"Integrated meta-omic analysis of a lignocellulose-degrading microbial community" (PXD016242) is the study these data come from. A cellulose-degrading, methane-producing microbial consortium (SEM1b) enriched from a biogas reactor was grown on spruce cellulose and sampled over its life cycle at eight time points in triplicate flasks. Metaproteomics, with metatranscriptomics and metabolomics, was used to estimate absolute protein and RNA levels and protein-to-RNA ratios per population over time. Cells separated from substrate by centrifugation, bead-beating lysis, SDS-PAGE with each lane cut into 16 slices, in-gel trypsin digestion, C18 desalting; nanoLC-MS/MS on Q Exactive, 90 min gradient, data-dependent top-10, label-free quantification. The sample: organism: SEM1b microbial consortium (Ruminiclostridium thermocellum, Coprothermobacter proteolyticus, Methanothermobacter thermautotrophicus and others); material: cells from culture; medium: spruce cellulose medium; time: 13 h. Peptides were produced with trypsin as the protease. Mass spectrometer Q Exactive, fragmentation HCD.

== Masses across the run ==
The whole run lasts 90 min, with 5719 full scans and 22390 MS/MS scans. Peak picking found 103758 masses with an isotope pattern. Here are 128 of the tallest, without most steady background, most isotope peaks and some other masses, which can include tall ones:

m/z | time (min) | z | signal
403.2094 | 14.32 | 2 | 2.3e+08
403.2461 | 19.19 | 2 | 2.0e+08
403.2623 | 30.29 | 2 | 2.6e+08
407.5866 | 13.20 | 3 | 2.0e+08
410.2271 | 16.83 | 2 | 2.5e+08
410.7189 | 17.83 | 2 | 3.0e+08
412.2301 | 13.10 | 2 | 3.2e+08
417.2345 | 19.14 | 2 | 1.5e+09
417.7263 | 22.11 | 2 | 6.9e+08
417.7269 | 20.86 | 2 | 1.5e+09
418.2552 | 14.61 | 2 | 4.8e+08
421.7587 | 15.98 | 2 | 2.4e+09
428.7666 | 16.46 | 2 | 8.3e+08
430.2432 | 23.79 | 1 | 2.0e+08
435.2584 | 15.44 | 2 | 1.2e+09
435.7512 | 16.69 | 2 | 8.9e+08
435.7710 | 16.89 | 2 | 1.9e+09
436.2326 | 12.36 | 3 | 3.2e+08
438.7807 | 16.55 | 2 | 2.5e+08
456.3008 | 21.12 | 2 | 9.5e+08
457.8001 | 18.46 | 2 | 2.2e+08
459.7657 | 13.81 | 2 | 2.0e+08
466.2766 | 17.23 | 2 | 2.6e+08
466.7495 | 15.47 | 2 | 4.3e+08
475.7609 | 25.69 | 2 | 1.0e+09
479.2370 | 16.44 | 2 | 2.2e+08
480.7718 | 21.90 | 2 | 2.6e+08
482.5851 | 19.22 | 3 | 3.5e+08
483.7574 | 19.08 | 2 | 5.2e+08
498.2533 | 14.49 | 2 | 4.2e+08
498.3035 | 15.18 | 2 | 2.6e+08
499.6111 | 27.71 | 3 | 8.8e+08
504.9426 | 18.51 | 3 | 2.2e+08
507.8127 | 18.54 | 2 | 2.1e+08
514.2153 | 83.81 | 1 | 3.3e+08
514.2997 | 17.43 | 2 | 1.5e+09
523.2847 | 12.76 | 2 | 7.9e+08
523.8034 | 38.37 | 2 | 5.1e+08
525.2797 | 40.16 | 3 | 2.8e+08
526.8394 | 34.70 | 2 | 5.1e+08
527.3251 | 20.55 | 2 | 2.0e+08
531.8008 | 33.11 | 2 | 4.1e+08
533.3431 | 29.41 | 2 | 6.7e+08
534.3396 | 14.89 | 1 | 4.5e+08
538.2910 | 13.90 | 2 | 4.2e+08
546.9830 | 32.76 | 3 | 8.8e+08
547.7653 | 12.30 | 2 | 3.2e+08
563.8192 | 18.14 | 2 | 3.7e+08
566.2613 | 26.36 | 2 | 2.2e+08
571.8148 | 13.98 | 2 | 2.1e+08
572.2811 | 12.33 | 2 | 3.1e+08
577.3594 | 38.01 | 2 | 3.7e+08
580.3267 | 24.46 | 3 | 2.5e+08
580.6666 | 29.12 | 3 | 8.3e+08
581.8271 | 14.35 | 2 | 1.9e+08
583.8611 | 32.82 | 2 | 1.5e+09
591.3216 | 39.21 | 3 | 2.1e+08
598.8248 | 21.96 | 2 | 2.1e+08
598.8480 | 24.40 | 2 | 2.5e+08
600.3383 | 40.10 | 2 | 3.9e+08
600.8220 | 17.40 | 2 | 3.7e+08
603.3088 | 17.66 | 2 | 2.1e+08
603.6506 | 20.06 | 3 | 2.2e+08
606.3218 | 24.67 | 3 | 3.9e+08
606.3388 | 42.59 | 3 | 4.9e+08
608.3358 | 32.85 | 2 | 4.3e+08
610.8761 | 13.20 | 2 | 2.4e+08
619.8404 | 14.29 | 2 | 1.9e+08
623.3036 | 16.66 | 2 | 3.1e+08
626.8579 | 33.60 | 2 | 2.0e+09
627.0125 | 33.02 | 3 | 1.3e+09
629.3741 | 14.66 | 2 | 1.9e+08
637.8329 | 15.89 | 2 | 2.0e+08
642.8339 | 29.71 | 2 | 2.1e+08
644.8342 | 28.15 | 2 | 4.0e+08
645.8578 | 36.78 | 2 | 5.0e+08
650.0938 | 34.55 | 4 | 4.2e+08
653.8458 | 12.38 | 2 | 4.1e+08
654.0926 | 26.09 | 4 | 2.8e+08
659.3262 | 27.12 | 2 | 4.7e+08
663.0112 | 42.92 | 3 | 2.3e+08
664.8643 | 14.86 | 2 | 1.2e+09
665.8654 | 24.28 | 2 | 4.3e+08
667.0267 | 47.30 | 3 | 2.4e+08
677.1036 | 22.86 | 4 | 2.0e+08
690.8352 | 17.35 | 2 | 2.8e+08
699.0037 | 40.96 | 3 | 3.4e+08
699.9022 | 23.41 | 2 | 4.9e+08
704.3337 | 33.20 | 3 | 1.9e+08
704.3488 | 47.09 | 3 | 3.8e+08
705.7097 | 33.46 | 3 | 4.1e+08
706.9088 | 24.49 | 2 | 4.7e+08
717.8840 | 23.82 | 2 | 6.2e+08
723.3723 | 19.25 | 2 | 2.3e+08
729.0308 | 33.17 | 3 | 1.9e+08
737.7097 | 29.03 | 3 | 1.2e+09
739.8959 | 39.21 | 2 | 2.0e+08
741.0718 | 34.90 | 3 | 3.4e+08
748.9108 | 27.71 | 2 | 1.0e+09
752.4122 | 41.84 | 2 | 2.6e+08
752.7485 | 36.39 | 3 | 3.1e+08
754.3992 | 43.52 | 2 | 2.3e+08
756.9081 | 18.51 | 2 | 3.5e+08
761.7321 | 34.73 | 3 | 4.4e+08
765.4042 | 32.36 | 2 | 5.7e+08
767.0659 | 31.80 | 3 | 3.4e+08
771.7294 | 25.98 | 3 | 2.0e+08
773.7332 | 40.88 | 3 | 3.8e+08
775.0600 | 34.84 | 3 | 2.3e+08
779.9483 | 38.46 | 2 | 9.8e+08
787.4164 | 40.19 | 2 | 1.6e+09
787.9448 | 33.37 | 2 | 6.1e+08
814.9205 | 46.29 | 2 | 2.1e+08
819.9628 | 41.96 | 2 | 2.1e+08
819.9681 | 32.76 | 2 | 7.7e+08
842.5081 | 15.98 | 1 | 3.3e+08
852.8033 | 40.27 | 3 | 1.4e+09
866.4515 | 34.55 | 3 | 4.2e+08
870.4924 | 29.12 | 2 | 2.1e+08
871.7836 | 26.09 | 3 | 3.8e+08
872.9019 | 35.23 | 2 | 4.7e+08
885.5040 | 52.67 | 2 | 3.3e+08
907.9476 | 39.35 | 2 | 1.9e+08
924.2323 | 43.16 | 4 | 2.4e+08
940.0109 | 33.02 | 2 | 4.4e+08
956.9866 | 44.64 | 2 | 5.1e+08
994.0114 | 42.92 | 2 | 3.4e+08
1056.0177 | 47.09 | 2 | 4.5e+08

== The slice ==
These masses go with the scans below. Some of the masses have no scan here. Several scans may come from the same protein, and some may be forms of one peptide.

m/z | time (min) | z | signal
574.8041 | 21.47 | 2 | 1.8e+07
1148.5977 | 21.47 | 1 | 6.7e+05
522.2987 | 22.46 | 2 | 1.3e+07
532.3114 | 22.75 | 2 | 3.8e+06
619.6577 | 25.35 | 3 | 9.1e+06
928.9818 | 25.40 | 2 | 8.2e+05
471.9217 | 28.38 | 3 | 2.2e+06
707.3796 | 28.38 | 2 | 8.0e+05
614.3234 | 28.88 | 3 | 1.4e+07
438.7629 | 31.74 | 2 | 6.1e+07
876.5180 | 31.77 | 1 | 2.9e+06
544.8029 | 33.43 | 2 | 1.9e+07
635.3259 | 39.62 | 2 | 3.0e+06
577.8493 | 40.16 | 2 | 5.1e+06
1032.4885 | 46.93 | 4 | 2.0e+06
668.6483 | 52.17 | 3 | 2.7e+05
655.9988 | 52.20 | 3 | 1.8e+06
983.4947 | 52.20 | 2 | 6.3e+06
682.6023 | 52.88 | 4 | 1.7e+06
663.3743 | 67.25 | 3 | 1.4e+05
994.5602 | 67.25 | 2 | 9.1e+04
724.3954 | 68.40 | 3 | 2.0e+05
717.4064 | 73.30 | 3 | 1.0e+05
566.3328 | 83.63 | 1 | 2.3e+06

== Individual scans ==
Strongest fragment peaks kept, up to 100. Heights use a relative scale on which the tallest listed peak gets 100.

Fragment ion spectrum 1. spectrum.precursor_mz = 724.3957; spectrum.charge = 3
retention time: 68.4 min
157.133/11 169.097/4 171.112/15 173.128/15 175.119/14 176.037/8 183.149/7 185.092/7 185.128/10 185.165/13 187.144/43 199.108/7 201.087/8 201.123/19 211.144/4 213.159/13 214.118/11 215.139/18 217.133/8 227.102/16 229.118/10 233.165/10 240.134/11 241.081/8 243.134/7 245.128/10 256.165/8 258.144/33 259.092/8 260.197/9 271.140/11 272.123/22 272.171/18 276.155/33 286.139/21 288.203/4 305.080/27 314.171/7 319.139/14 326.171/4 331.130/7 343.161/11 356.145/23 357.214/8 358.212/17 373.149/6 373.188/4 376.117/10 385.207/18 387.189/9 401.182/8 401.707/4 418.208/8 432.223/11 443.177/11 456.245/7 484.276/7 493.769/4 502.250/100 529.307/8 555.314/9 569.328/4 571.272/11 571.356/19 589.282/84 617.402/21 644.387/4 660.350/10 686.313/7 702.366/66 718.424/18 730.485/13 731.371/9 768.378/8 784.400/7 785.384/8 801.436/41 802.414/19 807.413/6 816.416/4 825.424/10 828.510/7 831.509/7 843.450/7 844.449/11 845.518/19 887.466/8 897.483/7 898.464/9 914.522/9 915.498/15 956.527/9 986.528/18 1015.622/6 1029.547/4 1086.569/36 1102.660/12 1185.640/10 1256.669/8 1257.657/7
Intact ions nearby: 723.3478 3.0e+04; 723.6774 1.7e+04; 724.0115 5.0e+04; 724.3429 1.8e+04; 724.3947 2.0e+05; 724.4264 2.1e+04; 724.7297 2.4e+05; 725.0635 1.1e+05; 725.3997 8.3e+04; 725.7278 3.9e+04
Peak annotations: y2 +EK (276.155); y4 +PE (502.250); y5 +S (589.282); y6 +L (702.366); y7 +V (801.436); y8 +L (914.522); y9 +D (1029.547); y10 +G (1086.569); y11 +V (1185.640); y12 +A (1256.669); b2 +VN (214.118); b3 +G (271.140); b4 +F (418.208); b7 +IAE (731.371); b8 +A (802.414); b9 +L (915.498); b10 +A (986.528); b13 +VGD (1257.657); y2-H2O (258.144); y3-H2O (387.189); y5-H2O (571.272); y5-H2O²⁺ (286.139); b4-NH3 (401.182); b8-H2O (784.400); b8-NH3 (785.384); b9-H2O (897.483); b9-NH3 (898.464); internal IA-CO (157.133); internal AV (171.112); internal LS-CO (173.128); internal SP (185.092); internal IA (185.128); internal LV-CO (185.165); internal PE-CO (199.108); internal AE (201.087); internal LS (201.123); internal LV (213.159); internal PE (227.102); internal DL (229.118); internal EE-H2O (241.081); internal ALA (256.165); internal EE (259.092); internal AEA (272.123); internal IAE (314.171); internal NGF (319.139); internal AVGD (343.161); internal PEE (356.145); internal IAEA (385.207); internal NGFI (432.223); internal SPEE (443.177)
Putative IDs:
* VNGFIAEALAVGDLVLSPEEK [90%]
Protein: Cell division protein FtsA (ftsA, A3DCK3, Acetivibrio thermocellus)

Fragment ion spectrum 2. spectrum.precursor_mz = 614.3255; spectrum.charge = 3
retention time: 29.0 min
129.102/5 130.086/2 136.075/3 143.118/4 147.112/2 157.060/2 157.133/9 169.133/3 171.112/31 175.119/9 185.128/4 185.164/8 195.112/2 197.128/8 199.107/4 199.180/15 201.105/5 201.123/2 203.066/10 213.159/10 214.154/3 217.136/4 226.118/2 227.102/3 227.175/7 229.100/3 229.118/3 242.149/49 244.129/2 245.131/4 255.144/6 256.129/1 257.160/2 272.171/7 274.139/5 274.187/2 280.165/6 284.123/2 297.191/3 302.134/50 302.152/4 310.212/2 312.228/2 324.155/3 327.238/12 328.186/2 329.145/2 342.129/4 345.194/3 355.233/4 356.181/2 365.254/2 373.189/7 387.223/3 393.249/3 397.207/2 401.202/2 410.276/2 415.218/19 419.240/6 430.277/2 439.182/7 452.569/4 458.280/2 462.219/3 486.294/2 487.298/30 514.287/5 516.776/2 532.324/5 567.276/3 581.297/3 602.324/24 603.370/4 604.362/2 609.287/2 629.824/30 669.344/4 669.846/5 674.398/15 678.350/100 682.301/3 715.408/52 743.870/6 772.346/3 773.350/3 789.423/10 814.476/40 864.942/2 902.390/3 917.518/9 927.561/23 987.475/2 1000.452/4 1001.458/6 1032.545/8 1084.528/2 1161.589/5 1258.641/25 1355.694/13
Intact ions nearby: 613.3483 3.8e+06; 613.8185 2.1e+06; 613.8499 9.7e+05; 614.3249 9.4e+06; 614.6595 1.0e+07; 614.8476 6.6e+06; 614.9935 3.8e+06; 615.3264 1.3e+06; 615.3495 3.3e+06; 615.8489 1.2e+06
Peak annotations: y1 +R (175.119); y2 +P (272.171); y3 +F (419.240); y4 +L (532.324); y6 +AA (674.398); y7 +D (789.423); y8 +K (917.518); y9 +D (1032.545); y9²⁺ (516.776); y10 +E (1161.589); y10²⁺ (581.297); y11 +P (1258.641); y11²⁺ (629.824); y12 +P (1355.694); y12²⁺ (678.350); y13²⁺ +M (743.870); b2 +LG (171.112); b3 +A (242.149); b4 +I (355.233); y2-NH3 (255.144); y12-H2O²⁺ (669.344); a2 (143.118); a3 (214.154); a4 (327.238); internal AI-CO (157.133); internal AI (185.128); internal PP (195.112); internal PE-CO (199.107); internal MP-CO (201.105); internal IM-CO (217.136); internal PE (227.102); internal MP (229.100); internal DK (244.129); internal IM (245.131); internal PPE (324.155); internal PED (342.129); internal GAIM (373.189); internal PPED (439.182); internal PPEDK (567.276); internal PPEDKD (682.301); y12-H2O²⁺ iso1 (669.846)
Putative IDs:
* LGAIMPPEDKDAALFPR [99%]
Protein: Glycosidase related protein (Cthe_3112, A3DK28, Acetivibrio thermocellus)

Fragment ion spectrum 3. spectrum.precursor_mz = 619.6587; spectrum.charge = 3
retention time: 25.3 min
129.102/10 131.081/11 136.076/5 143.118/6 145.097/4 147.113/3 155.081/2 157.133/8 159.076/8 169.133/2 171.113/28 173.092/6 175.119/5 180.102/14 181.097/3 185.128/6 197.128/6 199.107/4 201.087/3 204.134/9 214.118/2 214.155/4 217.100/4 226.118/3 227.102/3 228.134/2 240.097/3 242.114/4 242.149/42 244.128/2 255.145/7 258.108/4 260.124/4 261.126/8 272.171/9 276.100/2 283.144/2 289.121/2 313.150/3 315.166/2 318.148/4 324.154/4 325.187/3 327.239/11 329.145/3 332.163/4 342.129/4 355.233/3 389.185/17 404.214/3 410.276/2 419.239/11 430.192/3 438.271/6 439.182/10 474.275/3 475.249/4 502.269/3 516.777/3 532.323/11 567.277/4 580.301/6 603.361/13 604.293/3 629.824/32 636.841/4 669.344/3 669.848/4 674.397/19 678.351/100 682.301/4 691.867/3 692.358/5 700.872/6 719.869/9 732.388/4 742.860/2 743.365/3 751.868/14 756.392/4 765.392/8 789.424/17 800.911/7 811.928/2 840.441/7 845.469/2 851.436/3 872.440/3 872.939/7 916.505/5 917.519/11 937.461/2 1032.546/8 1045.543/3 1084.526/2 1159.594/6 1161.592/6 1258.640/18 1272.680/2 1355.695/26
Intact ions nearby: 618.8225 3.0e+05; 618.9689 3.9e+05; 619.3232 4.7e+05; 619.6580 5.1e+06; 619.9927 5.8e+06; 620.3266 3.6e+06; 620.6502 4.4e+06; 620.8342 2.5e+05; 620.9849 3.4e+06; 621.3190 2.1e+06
Against scan 2, this peptide measures about 16.00 Da heavier. The peaks in common include that scan's y8, y9, y9²⁺, y10, y11, y11²⁺, y12 and y12²⁺. Shifted by that mass, divided by the ion's charge: scan 2's y13²⁺ to 751.868.
Peak annotations: y1 +R (175.119); y2 +P (272.171); y3 +F (419.239); y4 +L (532.323); y5 +A (603.361); y6 +A (674.397); y7 +D (789.424); y8 +K (917.519); y9 +D (1032.546); y9²⁺ (516.777); y10 +E (1161.592); y11 +P (1258.640); y11²⁺ (629.824); y12 +P (1355.695); y12²⁺ (678.351); y13²⁺ +M(ox) (751.868); y16²⁺ +GAI (872.440); b2 +LG (171.113); b3 +A (242.149); b4 +I (355.233); b5 +M(ox) (502.269); b14²⁺ (719.869); y2-NH3 (255.145); y12-H2O²⁺ (669.344); y13-H2O²⁺ (742.860); y16-CH4SO²⁺ (840.441); b5-CH4SO (438.271); a2 (143.118); a3 (214.155); a4 (327.239); a5 (474.275); internal AI-CO (157.133); internal AI (185.128); internal PE-CO (199.107); internal PE (227.102); internal DK (244.128); internal DAA (258.108); internal IM(ox) (261.126); internal KDA (315.166); internal PPE (324.154); internal AIM(ox) (332.163); internal PED (342.129); internal GAIM(ox) (389.185); internal DKDA (430.192); internal PPED (439.182); internal PPEDK (567.277); internal PPEDKD (682.301); y12-H2O²⁺ iso1 (669.848); y13-H2O²⁺ iso1 (743.365)
Putative IDs:
* LGAIM(ox)PPEDKDAALFPR [99%]
Protein: Glycosidase related protein (Cthe_3112, A3DK28, Acetivibrio thermocellus)

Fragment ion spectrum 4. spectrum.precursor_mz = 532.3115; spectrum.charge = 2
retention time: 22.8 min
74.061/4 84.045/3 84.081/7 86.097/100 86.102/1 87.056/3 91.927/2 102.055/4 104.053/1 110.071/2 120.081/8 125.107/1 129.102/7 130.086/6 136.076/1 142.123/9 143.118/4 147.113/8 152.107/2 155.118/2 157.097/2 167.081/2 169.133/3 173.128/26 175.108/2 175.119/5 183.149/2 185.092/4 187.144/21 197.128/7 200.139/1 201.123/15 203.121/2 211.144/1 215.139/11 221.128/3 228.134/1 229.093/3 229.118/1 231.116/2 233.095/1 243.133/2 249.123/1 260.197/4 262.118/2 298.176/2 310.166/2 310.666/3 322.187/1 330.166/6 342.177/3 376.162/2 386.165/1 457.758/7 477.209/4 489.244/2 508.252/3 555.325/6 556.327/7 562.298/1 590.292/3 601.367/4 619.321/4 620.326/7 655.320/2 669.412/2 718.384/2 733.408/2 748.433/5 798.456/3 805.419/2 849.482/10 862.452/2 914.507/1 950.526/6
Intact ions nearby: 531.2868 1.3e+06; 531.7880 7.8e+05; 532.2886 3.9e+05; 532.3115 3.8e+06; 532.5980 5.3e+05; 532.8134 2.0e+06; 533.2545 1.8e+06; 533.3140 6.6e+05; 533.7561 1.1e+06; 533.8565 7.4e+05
Peak annotations: y1 +K (147.113); y2 +I (260.197); y5 +NNI (601.367); y6 +F (748.433); y7 +T (849.482); y8 +T (950.526); b2 +IT (215.139); y1-H2O (129.102); y1-NH3 (130.086); b2-H2O (197.128); b3-H2O (298.176); a2 (187.144); internal NI-CO (200.139); internal TF-CO (221.128); internal NI (228.134); internal NN (229.093); internal TF (249.123); internal FN (262.118); internal NNI (342.177); internal FNN (376.162); internal TFNN (477.209); internal FNNI (489.244); immonium T (74.061); immonium K-NH3 (84.081); immonium L/I (86.097); immonium N (87.056); immonium F (120.081)
Putative IDs:
* ITTFNNIIK [99%]
Protein: Cell division protein FtsA (ftsA, A3DCK3, Acetivibrio thermocellus)

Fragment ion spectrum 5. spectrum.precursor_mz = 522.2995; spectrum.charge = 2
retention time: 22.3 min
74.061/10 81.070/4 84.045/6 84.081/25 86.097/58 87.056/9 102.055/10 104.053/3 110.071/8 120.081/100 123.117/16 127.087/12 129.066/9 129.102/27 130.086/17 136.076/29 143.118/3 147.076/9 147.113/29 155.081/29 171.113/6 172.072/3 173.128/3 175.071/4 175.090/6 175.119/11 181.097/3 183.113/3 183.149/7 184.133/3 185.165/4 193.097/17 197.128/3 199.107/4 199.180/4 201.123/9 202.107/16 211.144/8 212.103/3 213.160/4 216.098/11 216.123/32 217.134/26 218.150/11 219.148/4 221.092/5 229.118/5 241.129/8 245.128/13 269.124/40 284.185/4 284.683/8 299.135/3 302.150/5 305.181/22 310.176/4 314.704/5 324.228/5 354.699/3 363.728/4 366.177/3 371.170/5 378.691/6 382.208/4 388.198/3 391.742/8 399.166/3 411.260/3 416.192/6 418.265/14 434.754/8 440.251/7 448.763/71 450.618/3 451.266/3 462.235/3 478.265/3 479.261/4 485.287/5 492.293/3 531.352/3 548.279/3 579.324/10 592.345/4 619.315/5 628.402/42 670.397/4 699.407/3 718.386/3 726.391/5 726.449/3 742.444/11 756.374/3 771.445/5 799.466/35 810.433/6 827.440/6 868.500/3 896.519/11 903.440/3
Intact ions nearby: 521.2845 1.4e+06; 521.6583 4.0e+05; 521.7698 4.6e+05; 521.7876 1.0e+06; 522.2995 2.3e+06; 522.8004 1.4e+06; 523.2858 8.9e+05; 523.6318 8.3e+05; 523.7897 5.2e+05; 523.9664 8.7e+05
Peak annotations: y1 +K (147.113); y2 +A (218.150); y3 +S (305.181); y4 +L (418.265); y5 +I (531.352); y6 +P (628.402); y6²⁺ (314.704); y7 +N (742.444); y8 +G (799.466); y9 +P (896.519); y9²⁺ (448.763); b2 +FP (245.128); b3 +G (302.150); b4 +N (416.192); y1-H2O (129.102); y1-NH3 (130.086); y2-NH3 (201.123); y9-NH3²⁺ (440.251); b4-NH3 (399.166); a2 (217.134); a4 (388.198); internal PG-CO (127.087); internal PG (155.081); internal GN (172.072); internal PI-CO (183.149); internal PI (211.144); internal NP (212.103); internal PGN (269.124); internal PIL (324.228); internal PGNP (366.177); internal GNPI (382.208); internal PILS (411.260); internal PGNPI (479.261); internal PGNPIL (592.345); immonium K-NH3 (84.081); immonium L/I (86.097); immonium N (87.056); immonium F (120.081)
Putative IDs:
* FPGNPILSAK [99%]
Protein: Glycosidase related protein (Cthe_3112, A3DK28, Acetivibrio thermocellus)

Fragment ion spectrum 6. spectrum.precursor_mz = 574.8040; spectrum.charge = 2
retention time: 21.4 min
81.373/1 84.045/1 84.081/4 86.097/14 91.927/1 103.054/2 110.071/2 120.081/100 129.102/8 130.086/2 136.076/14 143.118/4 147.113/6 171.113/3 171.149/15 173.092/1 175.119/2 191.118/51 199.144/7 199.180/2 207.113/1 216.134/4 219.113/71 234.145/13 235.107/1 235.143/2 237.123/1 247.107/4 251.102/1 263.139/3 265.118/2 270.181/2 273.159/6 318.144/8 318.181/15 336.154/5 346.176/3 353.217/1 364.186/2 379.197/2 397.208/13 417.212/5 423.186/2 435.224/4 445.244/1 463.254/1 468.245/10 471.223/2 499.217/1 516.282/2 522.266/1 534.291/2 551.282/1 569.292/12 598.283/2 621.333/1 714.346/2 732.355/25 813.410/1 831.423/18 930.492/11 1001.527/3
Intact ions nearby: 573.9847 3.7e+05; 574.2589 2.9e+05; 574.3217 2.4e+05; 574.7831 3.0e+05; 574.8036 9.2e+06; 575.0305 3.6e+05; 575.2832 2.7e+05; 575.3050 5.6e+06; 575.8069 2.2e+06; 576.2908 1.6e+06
Peak annotations: y1 +K (147.113); y2 +S (234.145); y3 +Y (397.208); y4 +A (468.245); y5 +T (569.292); y6 +Y (732.355); y7 +V (831.423); y8 +V (930.492); y9 +A (1001.527); b2 +FA (219.113); b3 +V (318.181); y1-H2O (129.102); y1-NH3 (130.086); y2-H2O (216.134); y3-H2O (379.197); y5-H2O (551.282); y6-H2O (714.346); y7-H2O (813.410); a2 (191.118); internal AV-CO (143.118); internal AV (171.113); internal VV-CO (171.149); internal TA (173.092); internal VV (199.144); internal AY-CO (207.113); internal AY (235.107); internal VY-CO (235.143); internal YT-CO (237.123); internal YT-H2O (247.107); internal YS (251.102); internal VY (263.139); internal YT (265.118); internal AVV (270.181); internal YTA-H2O (318.144); internal YTA (336.154); internal VYT-H2O (346.176); internal VYT (364.186); internal TAYS (423.186); internal VYTA (435.224); internal VVYT (463.254); internal YTAY (499.217); immonium K-NH3 (84.081); immonium F (120.081); immonium Y (136.076)
Putative IDs:
* FAVVYTAYSK [99%]
Protein: Glycosidase related protein (Cthe_3112, A3DK28, Acetivibrio thermocellus)

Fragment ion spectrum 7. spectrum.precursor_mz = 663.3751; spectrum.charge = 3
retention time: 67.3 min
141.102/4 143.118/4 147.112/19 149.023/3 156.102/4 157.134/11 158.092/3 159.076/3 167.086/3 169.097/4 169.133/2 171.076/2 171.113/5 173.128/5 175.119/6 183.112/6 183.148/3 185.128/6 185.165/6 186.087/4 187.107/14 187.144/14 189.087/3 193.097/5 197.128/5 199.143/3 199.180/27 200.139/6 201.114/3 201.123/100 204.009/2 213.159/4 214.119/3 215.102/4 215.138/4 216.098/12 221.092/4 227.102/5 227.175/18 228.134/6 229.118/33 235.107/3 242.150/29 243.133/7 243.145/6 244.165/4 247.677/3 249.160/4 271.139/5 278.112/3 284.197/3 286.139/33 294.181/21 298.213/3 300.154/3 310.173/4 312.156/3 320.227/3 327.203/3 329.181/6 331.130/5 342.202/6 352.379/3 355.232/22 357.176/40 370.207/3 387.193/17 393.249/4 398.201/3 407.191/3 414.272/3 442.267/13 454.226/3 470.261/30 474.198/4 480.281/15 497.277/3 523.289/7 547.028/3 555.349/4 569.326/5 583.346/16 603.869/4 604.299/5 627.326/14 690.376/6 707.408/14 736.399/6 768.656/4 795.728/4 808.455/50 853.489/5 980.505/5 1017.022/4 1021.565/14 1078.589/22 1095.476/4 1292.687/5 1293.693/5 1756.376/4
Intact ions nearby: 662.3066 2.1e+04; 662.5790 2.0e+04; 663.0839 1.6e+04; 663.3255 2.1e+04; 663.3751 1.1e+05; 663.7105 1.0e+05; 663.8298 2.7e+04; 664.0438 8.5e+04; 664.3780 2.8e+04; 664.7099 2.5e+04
Peak annotations: y1 +K (147.112); y2 +F (294.181); y3 +V (393.249); y3²⁺ (197.128); y4 +S (480.281); y6 +NI (707.408); y7 +T (808.455); y10 +GGV (1021.565); y11 +G (1078.589); y13 +DV (1292.687); b2 +DI (229.118); b3 +G (286.139); b4 +A (357.176); b5 +I (470.261); b6 +L (583.346); y6-NH3 (690.376); a2 (201.123); a4 (329.181); a5 (442.267); a6 (555.349); internal IG-CO (143.118); internal AI-CO (157.134); internal SV-H2O (169.097); internal IG (171.113); internal AI (185.128); internal SV (187.107); internal IL-CO (199.180); internal NI-CO (200.139); internal VGG (214.119); internal DV (215.102); internal TN (216.098); internal IL (227.175); internal NI (228.134); internal IGA (242.150); internal VGGG (271.139); internal AIL (298.213); internal LID (342.202); internal IGAI (355.232); y13 iso1 (1293.693)
Putative IDs:
* DIGAILIDVGGGVTNISVFK [99%]
Protein: Cell division protein FtsA (ftsA, A3DCK3, Acetivibrio thermocellus)

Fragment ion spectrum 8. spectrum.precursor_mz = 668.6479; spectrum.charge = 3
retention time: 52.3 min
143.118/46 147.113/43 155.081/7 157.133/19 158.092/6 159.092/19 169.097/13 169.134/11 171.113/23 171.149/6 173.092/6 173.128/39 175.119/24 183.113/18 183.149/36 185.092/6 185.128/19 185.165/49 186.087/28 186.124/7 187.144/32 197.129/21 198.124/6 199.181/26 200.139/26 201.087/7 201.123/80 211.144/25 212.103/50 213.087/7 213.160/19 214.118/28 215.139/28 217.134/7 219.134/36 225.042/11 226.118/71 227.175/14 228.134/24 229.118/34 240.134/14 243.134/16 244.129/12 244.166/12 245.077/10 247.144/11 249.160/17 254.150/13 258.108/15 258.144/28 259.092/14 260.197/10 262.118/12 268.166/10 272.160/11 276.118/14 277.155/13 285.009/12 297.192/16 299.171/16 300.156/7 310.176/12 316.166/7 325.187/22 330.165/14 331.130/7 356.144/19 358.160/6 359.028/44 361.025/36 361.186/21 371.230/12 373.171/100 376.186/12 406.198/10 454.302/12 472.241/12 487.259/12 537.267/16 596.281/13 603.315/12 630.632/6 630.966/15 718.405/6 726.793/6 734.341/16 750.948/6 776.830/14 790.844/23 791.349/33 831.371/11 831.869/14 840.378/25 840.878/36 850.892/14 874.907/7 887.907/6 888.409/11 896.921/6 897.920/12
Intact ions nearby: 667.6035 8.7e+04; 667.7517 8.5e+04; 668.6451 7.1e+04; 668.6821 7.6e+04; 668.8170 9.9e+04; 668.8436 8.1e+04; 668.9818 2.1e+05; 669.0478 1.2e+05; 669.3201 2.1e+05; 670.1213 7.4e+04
Peak annotations: none made
Putative IDs: not identified

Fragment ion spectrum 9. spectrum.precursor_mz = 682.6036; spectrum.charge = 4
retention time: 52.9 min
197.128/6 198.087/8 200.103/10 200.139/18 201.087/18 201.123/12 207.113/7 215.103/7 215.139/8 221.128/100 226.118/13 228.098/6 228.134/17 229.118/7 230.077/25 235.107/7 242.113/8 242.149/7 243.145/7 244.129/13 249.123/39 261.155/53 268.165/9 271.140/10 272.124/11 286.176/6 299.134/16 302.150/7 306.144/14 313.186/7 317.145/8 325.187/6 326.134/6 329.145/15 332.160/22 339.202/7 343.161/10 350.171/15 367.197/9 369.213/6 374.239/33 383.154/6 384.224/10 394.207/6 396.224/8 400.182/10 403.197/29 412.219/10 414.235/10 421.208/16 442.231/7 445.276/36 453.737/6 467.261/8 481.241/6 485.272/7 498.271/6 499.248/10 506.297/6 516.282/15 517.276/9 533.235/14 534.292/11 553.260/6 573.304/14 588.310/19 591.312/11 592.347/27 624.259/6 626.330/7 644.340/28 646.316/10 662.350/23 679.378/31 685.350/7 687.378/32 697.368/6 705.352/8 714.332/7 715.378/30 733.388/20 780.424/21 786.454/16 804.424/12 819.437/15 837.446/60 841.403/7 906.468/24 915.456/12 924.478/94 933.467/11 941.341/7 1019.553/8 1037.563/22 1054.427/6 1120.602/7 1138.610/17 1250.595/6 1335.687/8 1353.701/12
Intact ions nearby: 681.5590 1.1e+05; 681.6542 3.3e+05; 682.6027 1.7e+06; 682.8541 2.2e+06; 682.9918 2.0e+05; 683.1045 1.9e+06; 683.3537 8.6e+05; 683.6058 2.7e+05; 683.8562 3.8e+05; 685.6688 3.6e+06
Peak annotations: none made
Putative IDs: no peptide assigned

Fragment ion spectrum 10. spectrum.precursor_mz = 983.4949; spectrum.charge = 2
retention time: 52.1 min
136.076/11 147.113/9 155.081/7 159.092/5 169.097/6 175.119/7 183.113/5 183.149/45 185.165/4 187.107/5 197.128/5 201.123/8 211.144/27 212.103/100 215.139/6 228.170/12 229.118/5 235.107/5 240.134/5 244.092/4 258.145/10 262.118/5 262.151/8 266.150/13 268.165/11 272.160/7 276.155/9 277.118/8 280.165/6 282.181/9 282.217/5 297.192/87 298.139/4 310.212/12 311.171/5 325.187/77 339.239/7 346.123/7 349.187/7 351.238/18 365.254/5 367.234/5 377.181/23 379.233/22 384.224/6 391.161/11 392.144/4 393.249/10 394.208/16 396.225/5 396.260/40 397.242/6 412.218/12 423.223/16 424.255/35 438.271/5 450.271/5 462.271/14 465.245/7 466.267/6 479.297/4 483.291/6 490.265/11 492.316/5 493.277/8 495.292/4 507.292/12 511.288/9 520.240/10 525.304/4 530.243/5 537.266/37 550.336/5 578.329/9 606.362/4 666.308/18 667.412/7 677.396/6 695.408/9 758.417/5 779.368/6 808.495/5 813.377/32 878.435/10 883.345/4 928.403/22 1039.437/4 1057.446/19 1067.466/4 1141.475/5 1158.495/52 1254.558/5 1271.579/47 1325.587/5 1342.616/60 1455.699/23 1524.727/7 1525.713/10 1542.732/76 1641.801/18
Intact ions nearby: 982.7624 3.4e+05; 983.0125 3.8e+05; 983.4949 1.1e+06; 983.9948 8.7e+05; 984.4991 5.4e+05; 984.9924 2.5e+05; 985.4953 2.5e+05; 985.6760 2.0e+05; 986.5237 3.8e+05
Peak annotations: y1 +K (147.113); y2 +E (276.155); y3 +F (423.223); y4 +N (537.266); y5 +E (666.308); y6 +F (813.377); y7 +D (928.403); y8 +E (1057.446); y9 +T (1158.495); y10 +L (1271.579); y11 +A (1342.616); y12 +L (1455.699); y13 +S (1542.732); y14 +V (1641.801); b3 +GGP (212.103); b4 +L (325.187); b5 +V (424.255); b6 +S (511.288); b8 +LA (695.408); b9 +L (808.495); y2-H2O (258.145); y4-NH3 (520.240); y8-H2O (1039.437); y9-NH3 (1141.475); y10-NH3 (1254.558); y11-NH3 (1325.587); y13-H2O (1524.727); y13-NH3 (1525.713); b6-H2O (493.277); b7-H2O (606.362); b8-H2O (677.396); a4 (297.192); a5 (396.260); a6 (483.291); a8 (667.412); internal GP (155.081); internal VS-H2O (169.097); internal SL-H2O (183.113); internal PL-CO (183.149); internal VS (187.107); internal LT-H2O (197.128); internal SL (201.123); internal PL (211.144); internal LT (215.139); internal EN (244.092); internal NF (262.118); internal GPL (268.165); internal SLA (272.160); internal FE (277.118); internal PLV (310.212); internal TED (346.123); internal GPLV (367.234); internal FEN (391.161); internal EDF (392.144); internal PLVS (397.242)
Putative IDs:
* GGPLVSLALTEDFENFEK [99%]
Protein: Glycosidase related protein (Cthe_3112, A3DK28, Acetivibrio thermocellus)

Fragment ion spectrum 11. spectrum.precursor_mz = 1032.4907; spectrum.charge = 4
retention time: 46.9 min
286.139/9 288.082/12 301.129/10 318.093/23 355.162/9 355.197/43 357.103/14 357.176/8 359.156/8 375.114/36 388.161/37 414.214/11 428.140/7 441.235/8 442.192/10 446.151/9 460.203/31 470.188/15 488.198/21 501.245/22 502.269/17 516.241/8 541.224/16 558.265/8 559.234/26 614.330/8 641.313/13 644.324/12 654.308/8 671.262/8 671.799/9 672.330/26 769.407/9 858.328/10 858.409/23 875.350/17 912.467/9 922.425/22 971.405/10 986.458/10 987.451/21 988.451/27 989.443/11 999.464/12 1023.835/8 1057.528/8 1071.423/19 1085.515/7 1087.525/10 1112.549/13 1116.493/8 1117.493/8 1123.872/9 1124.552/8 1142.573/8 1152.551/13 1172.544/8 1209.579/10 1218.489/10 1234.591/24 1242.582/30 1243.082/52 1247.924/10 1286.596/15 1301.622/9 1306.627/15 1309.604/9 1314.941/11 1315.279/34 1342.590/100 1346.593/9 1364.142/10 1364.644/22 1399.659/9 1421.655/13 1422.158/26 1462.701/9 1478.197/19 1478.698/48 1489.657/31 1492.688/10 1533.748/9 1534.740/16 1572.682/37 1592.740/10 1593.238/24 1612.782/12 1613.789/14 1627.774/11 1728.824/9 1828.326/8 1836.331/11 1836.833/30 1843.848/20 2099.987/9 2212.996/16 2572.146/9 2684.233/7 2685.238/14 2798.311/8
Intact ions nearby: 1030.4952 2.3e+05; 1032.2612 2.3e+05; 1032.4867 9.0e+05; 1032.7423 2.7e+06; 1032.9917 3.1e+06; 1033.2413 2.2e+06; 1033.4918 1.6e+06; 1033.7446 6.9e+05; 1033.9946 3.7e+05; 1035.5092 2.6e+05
Peak annotations: y4 (516.241); y7 +WGV (858.409); y8 +E (987.451); y9 +E (1116.493); y11 +PE (1342.590); y11²⁺ (671.799); y12 +F (1489.657); y15 +PEK (1843.848); y15²⁺ (922.425); y21²⁺ (1242.582); y22²⁺ +K (1306.627); y23²⁺ +D (1364.142); y24²⁺ +D (1421.655); y25²⁺ +I (1478.197); y26²⁺ +I (1534.740); y27²⁺ +W (1627.774); y27³⁺ (1085.515); y34³⁺ (1314.941); y34⁴⁺ (986.458); b6 (559.234); b30³⁺ (1152.551); b6-H2O (541.224); b7-H2O (654.308); internal DGI (286.139); internal DDG (288.082); internal SDD (318.093); internal PEK (355.197); internal DDK (359.156); internal SDDG (375.114); internal SNW (388.161); internal NWI (414.214); internal PTLE (441.235); internal ISNW (501.245); internal PEKF (502.269); internal PTLEAE (641.313); internal PEEEW (671.262); y9 iso1 (1117.493); y21²⁺ iso1 (1243.082); y34³⁺ iso1 (1315.279); y23²⁺ iso1 (1364.644); y24²⁺ iso1 (1422.158); y25²⁺ iso1 (1478.698)
Putative IDs:
* AISDDGISNWIIDDKPTLEAEPEKFPEEEWGVEDPR [99%]
Protein: Glycosidase related protein (Cthe_3112, A3DK28, Acetivibrio thermocellus)

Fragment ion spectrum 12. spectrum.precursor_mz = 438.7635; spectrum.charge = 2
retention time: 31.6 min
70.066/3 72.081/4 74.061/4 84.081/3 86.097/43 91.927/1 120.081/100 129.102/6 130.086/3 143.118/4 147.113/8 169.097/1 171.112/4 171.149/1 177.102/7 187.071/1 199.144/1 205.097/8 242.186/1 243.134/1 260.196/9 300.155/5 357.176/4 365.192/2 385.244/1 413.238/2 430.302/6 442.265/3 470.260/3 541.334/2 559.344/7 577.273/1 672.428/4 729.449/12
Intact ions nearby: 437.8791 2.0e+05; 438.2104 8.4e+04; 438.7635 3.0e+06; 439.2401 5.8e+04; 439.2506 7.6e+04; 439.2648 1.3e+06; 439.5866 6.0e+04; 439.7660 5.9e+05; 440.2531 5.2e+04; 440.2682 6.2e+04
Peak annotations: y1 +K (147.113); y2 +I (260.196); y5 +GLE (559.344); y6 +L (672.428); y7 +G (729.449); b2 +FG (205.097); y1-H2O (129.102); y1-NH3 (130.086); y2-H2O (242.186); y5-H2O (541.334); a2 (177.102); internal GL-CO (143.118); internal GL (171.112); internal LE (243.134); internal GLE (300.155); internal LGLE (413.238); immonium K-NH3 (84.081); immonium L/I (86.097); immonium F (120.081)
Putative IDs:
* FGLGLEIK [90%]
Protein: SLH domain-containing protein (Cst_c17270, L7VPK3, Thermoclostridium stercorarium)

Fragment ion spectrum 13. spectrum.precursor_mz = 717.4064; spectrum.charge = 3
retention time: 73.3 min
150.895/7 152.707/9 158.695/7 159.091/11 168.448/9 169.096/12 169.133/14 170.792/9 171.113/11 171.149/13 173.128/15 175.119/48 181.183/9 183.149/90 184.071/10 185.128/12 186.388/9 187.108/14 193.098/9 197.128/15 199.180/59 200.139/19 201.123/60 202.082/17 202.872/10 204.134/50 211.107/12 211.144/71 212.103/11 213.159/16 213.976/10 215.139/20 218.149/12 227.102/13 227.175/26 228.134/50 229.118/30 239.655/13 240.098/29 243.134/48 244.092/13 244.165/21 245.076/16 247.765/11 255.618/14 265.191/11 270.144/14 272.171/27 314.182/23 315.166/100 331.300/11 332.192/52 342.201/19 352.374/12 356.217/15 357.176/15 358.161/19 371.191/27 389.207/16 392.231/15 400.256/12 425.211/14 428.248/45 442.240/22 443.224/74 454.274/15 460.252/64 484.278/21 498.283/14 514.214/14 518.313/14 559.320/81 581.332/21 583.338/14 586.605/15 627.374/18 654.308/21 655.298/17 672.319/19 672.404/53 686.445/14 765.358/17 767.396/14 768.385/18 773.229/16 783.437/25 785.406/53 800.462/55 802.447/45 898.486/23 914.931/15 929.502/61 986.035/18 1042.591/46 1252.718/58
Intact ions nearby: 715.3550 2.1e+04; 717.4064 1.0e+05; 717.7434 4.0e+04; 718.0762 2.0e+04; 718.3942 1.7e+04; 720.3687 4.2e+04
Peak annotations: y2 +GK (204.134); y3 +Q (332.192); y4 +Q (460.252); y5 +V (559.320); y6 +I (672.404); y7 +Q (800.462); y8 +E (929.502); y9 +L (1042.591); y11 +PL (1252.718); b2 +IS (201.123); b3 +N (315.166); b4 +I (428.248); b6 +Q(deam)D (672.319); b7 +I (785.406); b8 +L (898.486); y2-NH3 (187.108); y3-H2O (314.182); y4-H2O (442.240); y4-NH3 (443.224); y7-NH3 (783.437); b6-H2O (654.308); b6-NH3 (655.298); b7-H2O (767.396); a2 (173.128); a4 (400.256); internal LP-CO (183.149); internal SN-H2O (184.071); internal IL-CO (199.180); internal NI-CO (200.139); internal SN (202.082); internal LP (211.144); internal IV (213.159); internal IQ(deam)-CO (215.139); internal IL (227.175); internal NI (228.134); internal DI (229.118); internal IQ(deam) (243.134); internal Q(deam)D (245.076); internal DIL (342.201); internal LLE (356.217); internal NIQ(deam) (357.176); internal IQ(deam)D (358.161); internal LEQ (371.191); internal LLEQ (484.278); internal PLLEQ (581.332)
Putative IDs:
* ISNIQ(deam)DILPLLEQIVQQGK [95%]
Protein: Chaperonin GroEL (groEL, P48212, Acetivibrio thermocellus)

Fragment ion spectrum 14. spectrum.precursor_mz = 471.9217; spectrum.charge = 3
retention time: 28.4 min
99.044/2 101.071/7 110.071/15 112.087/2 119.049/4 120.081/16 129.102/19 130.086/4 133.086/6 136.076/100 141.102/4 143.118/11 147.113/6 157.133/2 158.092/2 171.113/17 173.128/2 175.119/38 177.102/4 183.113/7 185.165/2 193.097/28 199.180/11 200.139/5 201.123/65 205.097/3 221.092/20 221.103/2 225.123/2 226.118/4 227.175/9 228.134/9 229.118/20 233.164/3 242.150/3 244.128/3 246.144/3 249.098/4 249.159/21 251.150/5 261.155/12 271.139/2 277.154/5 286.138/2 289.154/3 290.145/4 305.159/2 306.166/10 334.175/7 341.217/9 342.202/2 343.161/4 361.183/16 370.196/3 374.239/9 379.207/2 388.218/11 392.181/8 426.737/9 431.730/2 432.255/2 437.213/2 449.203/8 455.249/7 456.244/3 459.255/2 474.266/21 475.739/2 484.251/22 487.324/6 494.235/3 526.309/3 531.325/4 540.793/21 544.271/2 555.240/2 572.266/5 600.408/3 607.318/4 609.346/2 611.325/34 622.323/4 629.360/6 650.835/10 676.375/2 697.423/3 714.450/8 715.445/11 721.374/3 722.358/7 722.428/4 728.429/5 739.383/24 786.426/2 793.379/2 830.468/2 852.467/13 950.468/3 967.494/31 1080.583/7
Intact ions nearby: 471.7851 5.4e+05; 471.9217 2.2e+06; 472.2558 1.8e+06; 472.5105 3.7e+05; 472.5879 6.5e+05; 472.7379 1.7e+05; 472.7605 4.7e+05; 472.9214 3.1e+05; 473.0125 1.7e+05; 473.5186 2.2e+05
Peak annotations: y1 +R (175.119); y2 +D (290.145); y3 +A (361.183); y4 +L (474.266); y5 +H (611.325); y5²⁺ (306.166); y6 +Q (739.383); y6²⁺ (370.196); y7 +I (852.467); y7²⁺ (426.737); y8 +D (967.494); y8²⁺ (484.251); y9 +I (1080.583); y9²⁺ (540.793); y10²⁺ +Y (622.323); y11²⁺ +G (650.835); b2 +LG (171.113); b3 +Y (334.175); y1-NH3 (158.092); y6-H2O (721.374); y6-NH3 (722.358); y8-NH3 (950.468); y8-NH3²⁺ (475.739); b5-H2O (544.271); a2 (143.118); internal GY-CO (193.097); internal ID-CO (201.123); internal GY (221.092); internal ID (229.118); internal IQ (242.150); internal YI-CO (249.159); internal HL (251.150); internal YI (277.154); internal IDI (342.202); internal IQH (379.207); internal YID (392.181); internal HLAD (437.213); internal GYID (449.203); internal DIQH (494.235); immonium Q (101.071); immonium H (110.071); immonium R-NH3 (112.087); immonium Y (136.076)
Putative IDs:
* LGYIDIQHLADR [99%]
Protein: Cephalosporin C deacetylase Cah (cah, L7VP28, Thermoclostridium stercorarium)

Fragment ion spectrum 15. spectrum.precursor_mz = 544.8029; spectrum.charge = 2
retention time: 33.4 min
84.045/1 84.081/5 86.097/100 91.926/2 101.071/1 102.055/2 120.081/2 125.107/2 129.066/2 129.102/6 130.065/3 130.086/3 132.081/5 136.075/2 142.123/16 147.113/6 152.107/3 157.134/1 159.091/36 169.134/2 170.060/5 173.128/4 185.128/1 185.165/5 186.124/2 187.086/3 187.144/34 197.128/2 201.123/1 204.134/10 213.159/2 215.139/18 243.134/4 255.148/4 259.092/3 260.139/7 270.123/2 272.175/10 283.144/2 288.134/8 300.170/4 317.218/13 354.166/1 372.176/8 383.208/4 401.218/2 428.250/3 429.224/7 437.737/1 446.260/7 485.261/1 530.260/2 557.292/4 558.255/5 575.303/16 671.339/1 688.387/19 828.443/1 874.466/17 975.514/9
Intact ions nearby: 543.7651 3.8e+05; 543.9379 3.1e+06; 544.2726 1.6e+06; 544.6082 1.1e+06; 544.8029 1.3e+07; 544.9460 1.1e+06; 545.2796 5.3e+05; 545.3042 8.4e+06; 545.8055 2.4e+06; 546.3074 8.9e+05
Peak annotations: y1 +K (147.113); y2 +G (204.134); y3 +L (317.218); y4 +E (446.260); y5 +E (575.303); y6 +I (688.387); y7 +W (874.466); y7²⁺ (437.737); y8 +T (975.514); b2 +IT (215.139); b3 +W (401.218); y1-H2O (129.102); y1-NH3 (130.086); y2-H2O (186.124); y4-H2O (428.250); y5-H2O (557.292); y7-NH3²⁺ (429.224); b2-H2O (197.128); b3-H2O (383.208); a2 (187.144); internal IE (243.134); internal EE (259.092); internal TW-CO (260.139); internal TW-H2O (270.123); internal WI-CO (272.175); internal TW (288.134); internal WI (300.170); internal IEE-H2O (354.166); internal IEE (372.176); internal IEEL (485.261); internal TWIE (530.260); internal WIEE (558.255); immonium E-H2O (84.045); immonium K-NH3 (84.081); immonium L/I (86.097); immonium E (102.055); immonium W (159.091)
Putative IDs:
* ITWIEELGK [99%]
Protein: Glycosidase related protein (Cthe_3112, A3DK28, Acetivibrio thermocellus)

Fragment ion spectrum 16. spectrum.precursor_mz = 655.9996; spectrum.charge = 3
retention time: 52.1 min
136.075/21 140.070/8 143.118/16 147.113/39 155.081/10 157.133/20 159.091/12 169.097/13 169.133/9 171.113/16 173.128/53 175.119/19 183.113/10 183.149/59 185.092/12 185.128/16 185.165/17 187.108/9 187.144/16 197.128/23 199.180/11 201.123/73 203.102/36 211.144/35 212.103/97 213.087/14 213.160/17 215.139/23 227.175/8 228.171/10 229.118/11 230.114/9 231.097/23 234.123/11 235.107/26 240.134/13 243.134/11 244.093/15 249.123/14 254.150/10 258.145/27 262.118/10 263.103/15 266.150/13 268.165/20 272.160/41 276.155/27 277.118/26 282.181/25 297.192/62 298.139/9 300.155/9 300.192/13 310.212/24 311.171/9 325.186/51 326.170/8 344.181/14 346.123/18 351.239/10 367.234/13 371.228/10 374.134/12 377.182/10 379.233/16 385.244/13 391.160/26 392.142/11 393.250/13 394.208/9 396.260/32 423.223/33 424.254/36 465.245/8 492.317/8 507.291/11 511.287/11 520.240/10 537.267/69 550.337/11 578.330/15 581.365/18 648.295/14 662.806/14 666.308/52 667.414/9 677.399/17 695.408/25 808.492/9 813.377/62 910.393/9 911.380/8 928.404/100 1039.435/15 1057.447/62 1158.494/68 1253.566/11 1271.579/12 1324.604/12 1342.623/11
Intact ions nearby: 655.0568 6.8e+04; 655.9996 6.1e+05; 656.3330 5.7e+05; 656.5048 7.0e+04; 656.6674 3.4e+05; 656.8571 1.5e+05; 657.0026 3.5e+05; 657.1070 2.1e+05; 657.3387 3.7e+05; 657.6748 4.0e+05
The same neutral mass as scan 10, at another charge and at about the same time. The peaks in common include that scan's y4, y5, y6, y7, y8, y9, y10 and y11.
Peak annotations: y1 +K (147.113); y2 +E (276.155); y3 +F (423.223); y4 +N (537.267); y5 +E (666.308); y6 +F (813.377); y7 +D (928.404); y8 +E (1057.447); y9 +T (1158.494); y10 +L (1271.579); y11 +A (1342.623); b3 +GGP (212.103); b4 +L (325.186); b5 +V (424.254); b6 +S (511.287); b8 +LA (695.408); b9 +L (808.492); y2-H2O (258.145); y4-NH3 (520.240); y5-H2O (648.295); y7-H2O (910.393); y7-NH3 (911.380); y8-H2O (1039.435); y10-H2O (1253.566); y11-H2O (1324.604); y11-H2O²⁺ (662.806); b8-H2O (677.399); a4 (297.192); a5 (396.260); a8 (667.414); internal GP (155.081); internal LA-CO (157.133); internal VS-H2O (169.097); internal SL-CO (173.128); internal SL-H2O (183.113); internal PL-CO (183.149); internal LA (185.128); internal LV-CO (185.165); internal VS (187.108); internal LT-CO (187.144); internal LT-H2O (197.128); internal SL (201.123); internal TE-CO (203.102); internal PL (211.144); internal TE-H2O (213.087); internal LV (213.160); internal LT (215.139); internal TE (231.097); internal NF-CO (234.123); internal DF-CO (235.107); internal EN (244.093); internal FE-CO (249.123); internal SLA-H2O (254.150); internal NF (262.118); internal DF (263.103); internal GPL (268.165); internal SLA (272.160); internal FE (277.118); internal LVS-H2O (282.181); internal LVS (300.192); internal PLV (310.212); internal LTE-H2O (326.170); internal LTE (344.181); internal TED (346.123); internal GPLV (367.234); internal VSLA (371.228); internal EDF-H2O (374.134); internal SLAL (385.244); internal FEN (391.160); internal EDF (392.142); internal PLVSLA (581.365)
Putative IDs:
* GGPLVSLALTEDFENFEK [99%]
Protein: Glycosidase related protein (Cthe_3112, A3DK28, Acetivibrio thermocellus)

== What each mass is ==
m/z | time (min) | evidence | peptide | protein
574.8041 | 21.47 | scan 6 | FAVVYTAYSK | Glycosidase related protein (A3DK28)
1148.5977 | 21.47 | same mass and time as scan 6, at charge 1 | FAVVYTAYSK | Glycosidase related protein (A3DK28)
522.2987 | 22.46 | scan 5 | FPGNPILSAK | Glycosidase related protein (A3DK28)
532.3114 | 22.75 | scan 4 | ITTFNNIIK | ftsA
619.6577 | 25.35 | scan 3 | LGAIM(ox)PPEDKDAALFPR | Glycosidase related protein (A3DK28)
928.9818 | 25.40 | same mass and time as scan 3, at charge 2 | LGAIM(ox)PPEDKDAALFPR | Glycosidase related protein (A3DK28)
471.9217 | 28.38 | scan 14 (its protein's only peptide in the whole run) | LGYIDIQHLADR | cah (rests on one peptide)
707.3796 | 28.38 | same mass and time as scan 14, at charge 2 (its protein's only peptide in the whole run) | LGYIDIQHLADR | cah (rests on one peptide)
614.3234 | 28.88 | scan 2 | LGAIMPPEDKDAALFPR | Glycosidase related protein (A3DK28)
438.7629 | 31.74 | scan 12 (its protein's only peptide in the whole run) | FGLGLEIK | SLH domain-containing protein (L7VPK3) (rests on one peptide)
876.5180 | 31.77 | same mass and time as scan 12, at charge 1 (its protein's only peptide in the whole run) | FGLGLEIK | SLH domain-containing protein (L7VPK3) (rests on one peptide)
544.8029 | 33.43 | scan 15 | ITWIEELGK | Glycosidase related protein (A3DK28)
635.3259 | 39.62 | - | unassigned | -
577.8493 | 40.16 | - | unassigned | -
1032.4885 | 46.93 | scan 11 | AISDDGISNWIIDDKPTLEAEPEKFPEEEWGVEDPR | Glycosidase related protein (A3DK28)
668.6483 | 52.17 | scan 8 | unassigned | -
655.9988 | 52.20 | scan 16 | GGPLVSLALTEDFENFEK | Glycosidase related protein (A3DK28)
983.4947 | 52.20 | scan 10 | GGPLVSLALTEDFENFEK | Glycosidase related protein (A3DK28)
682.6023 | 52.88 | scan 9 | unassigned | -
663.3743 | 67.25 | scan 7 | DIGAILIDVGGGVTNISVFK | ftsA
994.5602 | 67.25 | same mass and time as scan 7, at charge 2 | DIGAILIDVGGGVTNISVFK | ftsA
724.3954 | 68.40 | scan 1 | VNGFIAEALAVGDLVLSPEEK | ftsA
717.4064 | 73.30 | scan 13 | ISNIQ(deam)DILPLLEQIVQQGK | groEL
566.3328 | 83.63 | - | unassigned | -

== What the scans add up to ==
- Scans 1, 4 and 7: 3 peptides of Cell division protein FtsA (ftsA, A3DCK3, Acetivibrio thermocellus). These scans cover residues 162-170 and 179-219 of its 413 residues.
- Scans 2, 3, 5, 6, 10, 11, 15 and 16: 6 peptides of Glycosidase related protein (Cthe_3112, A3DK28, Acetivibrio thermocellus). These scans cover residues 24-33 and 72-161 of its 330 residues.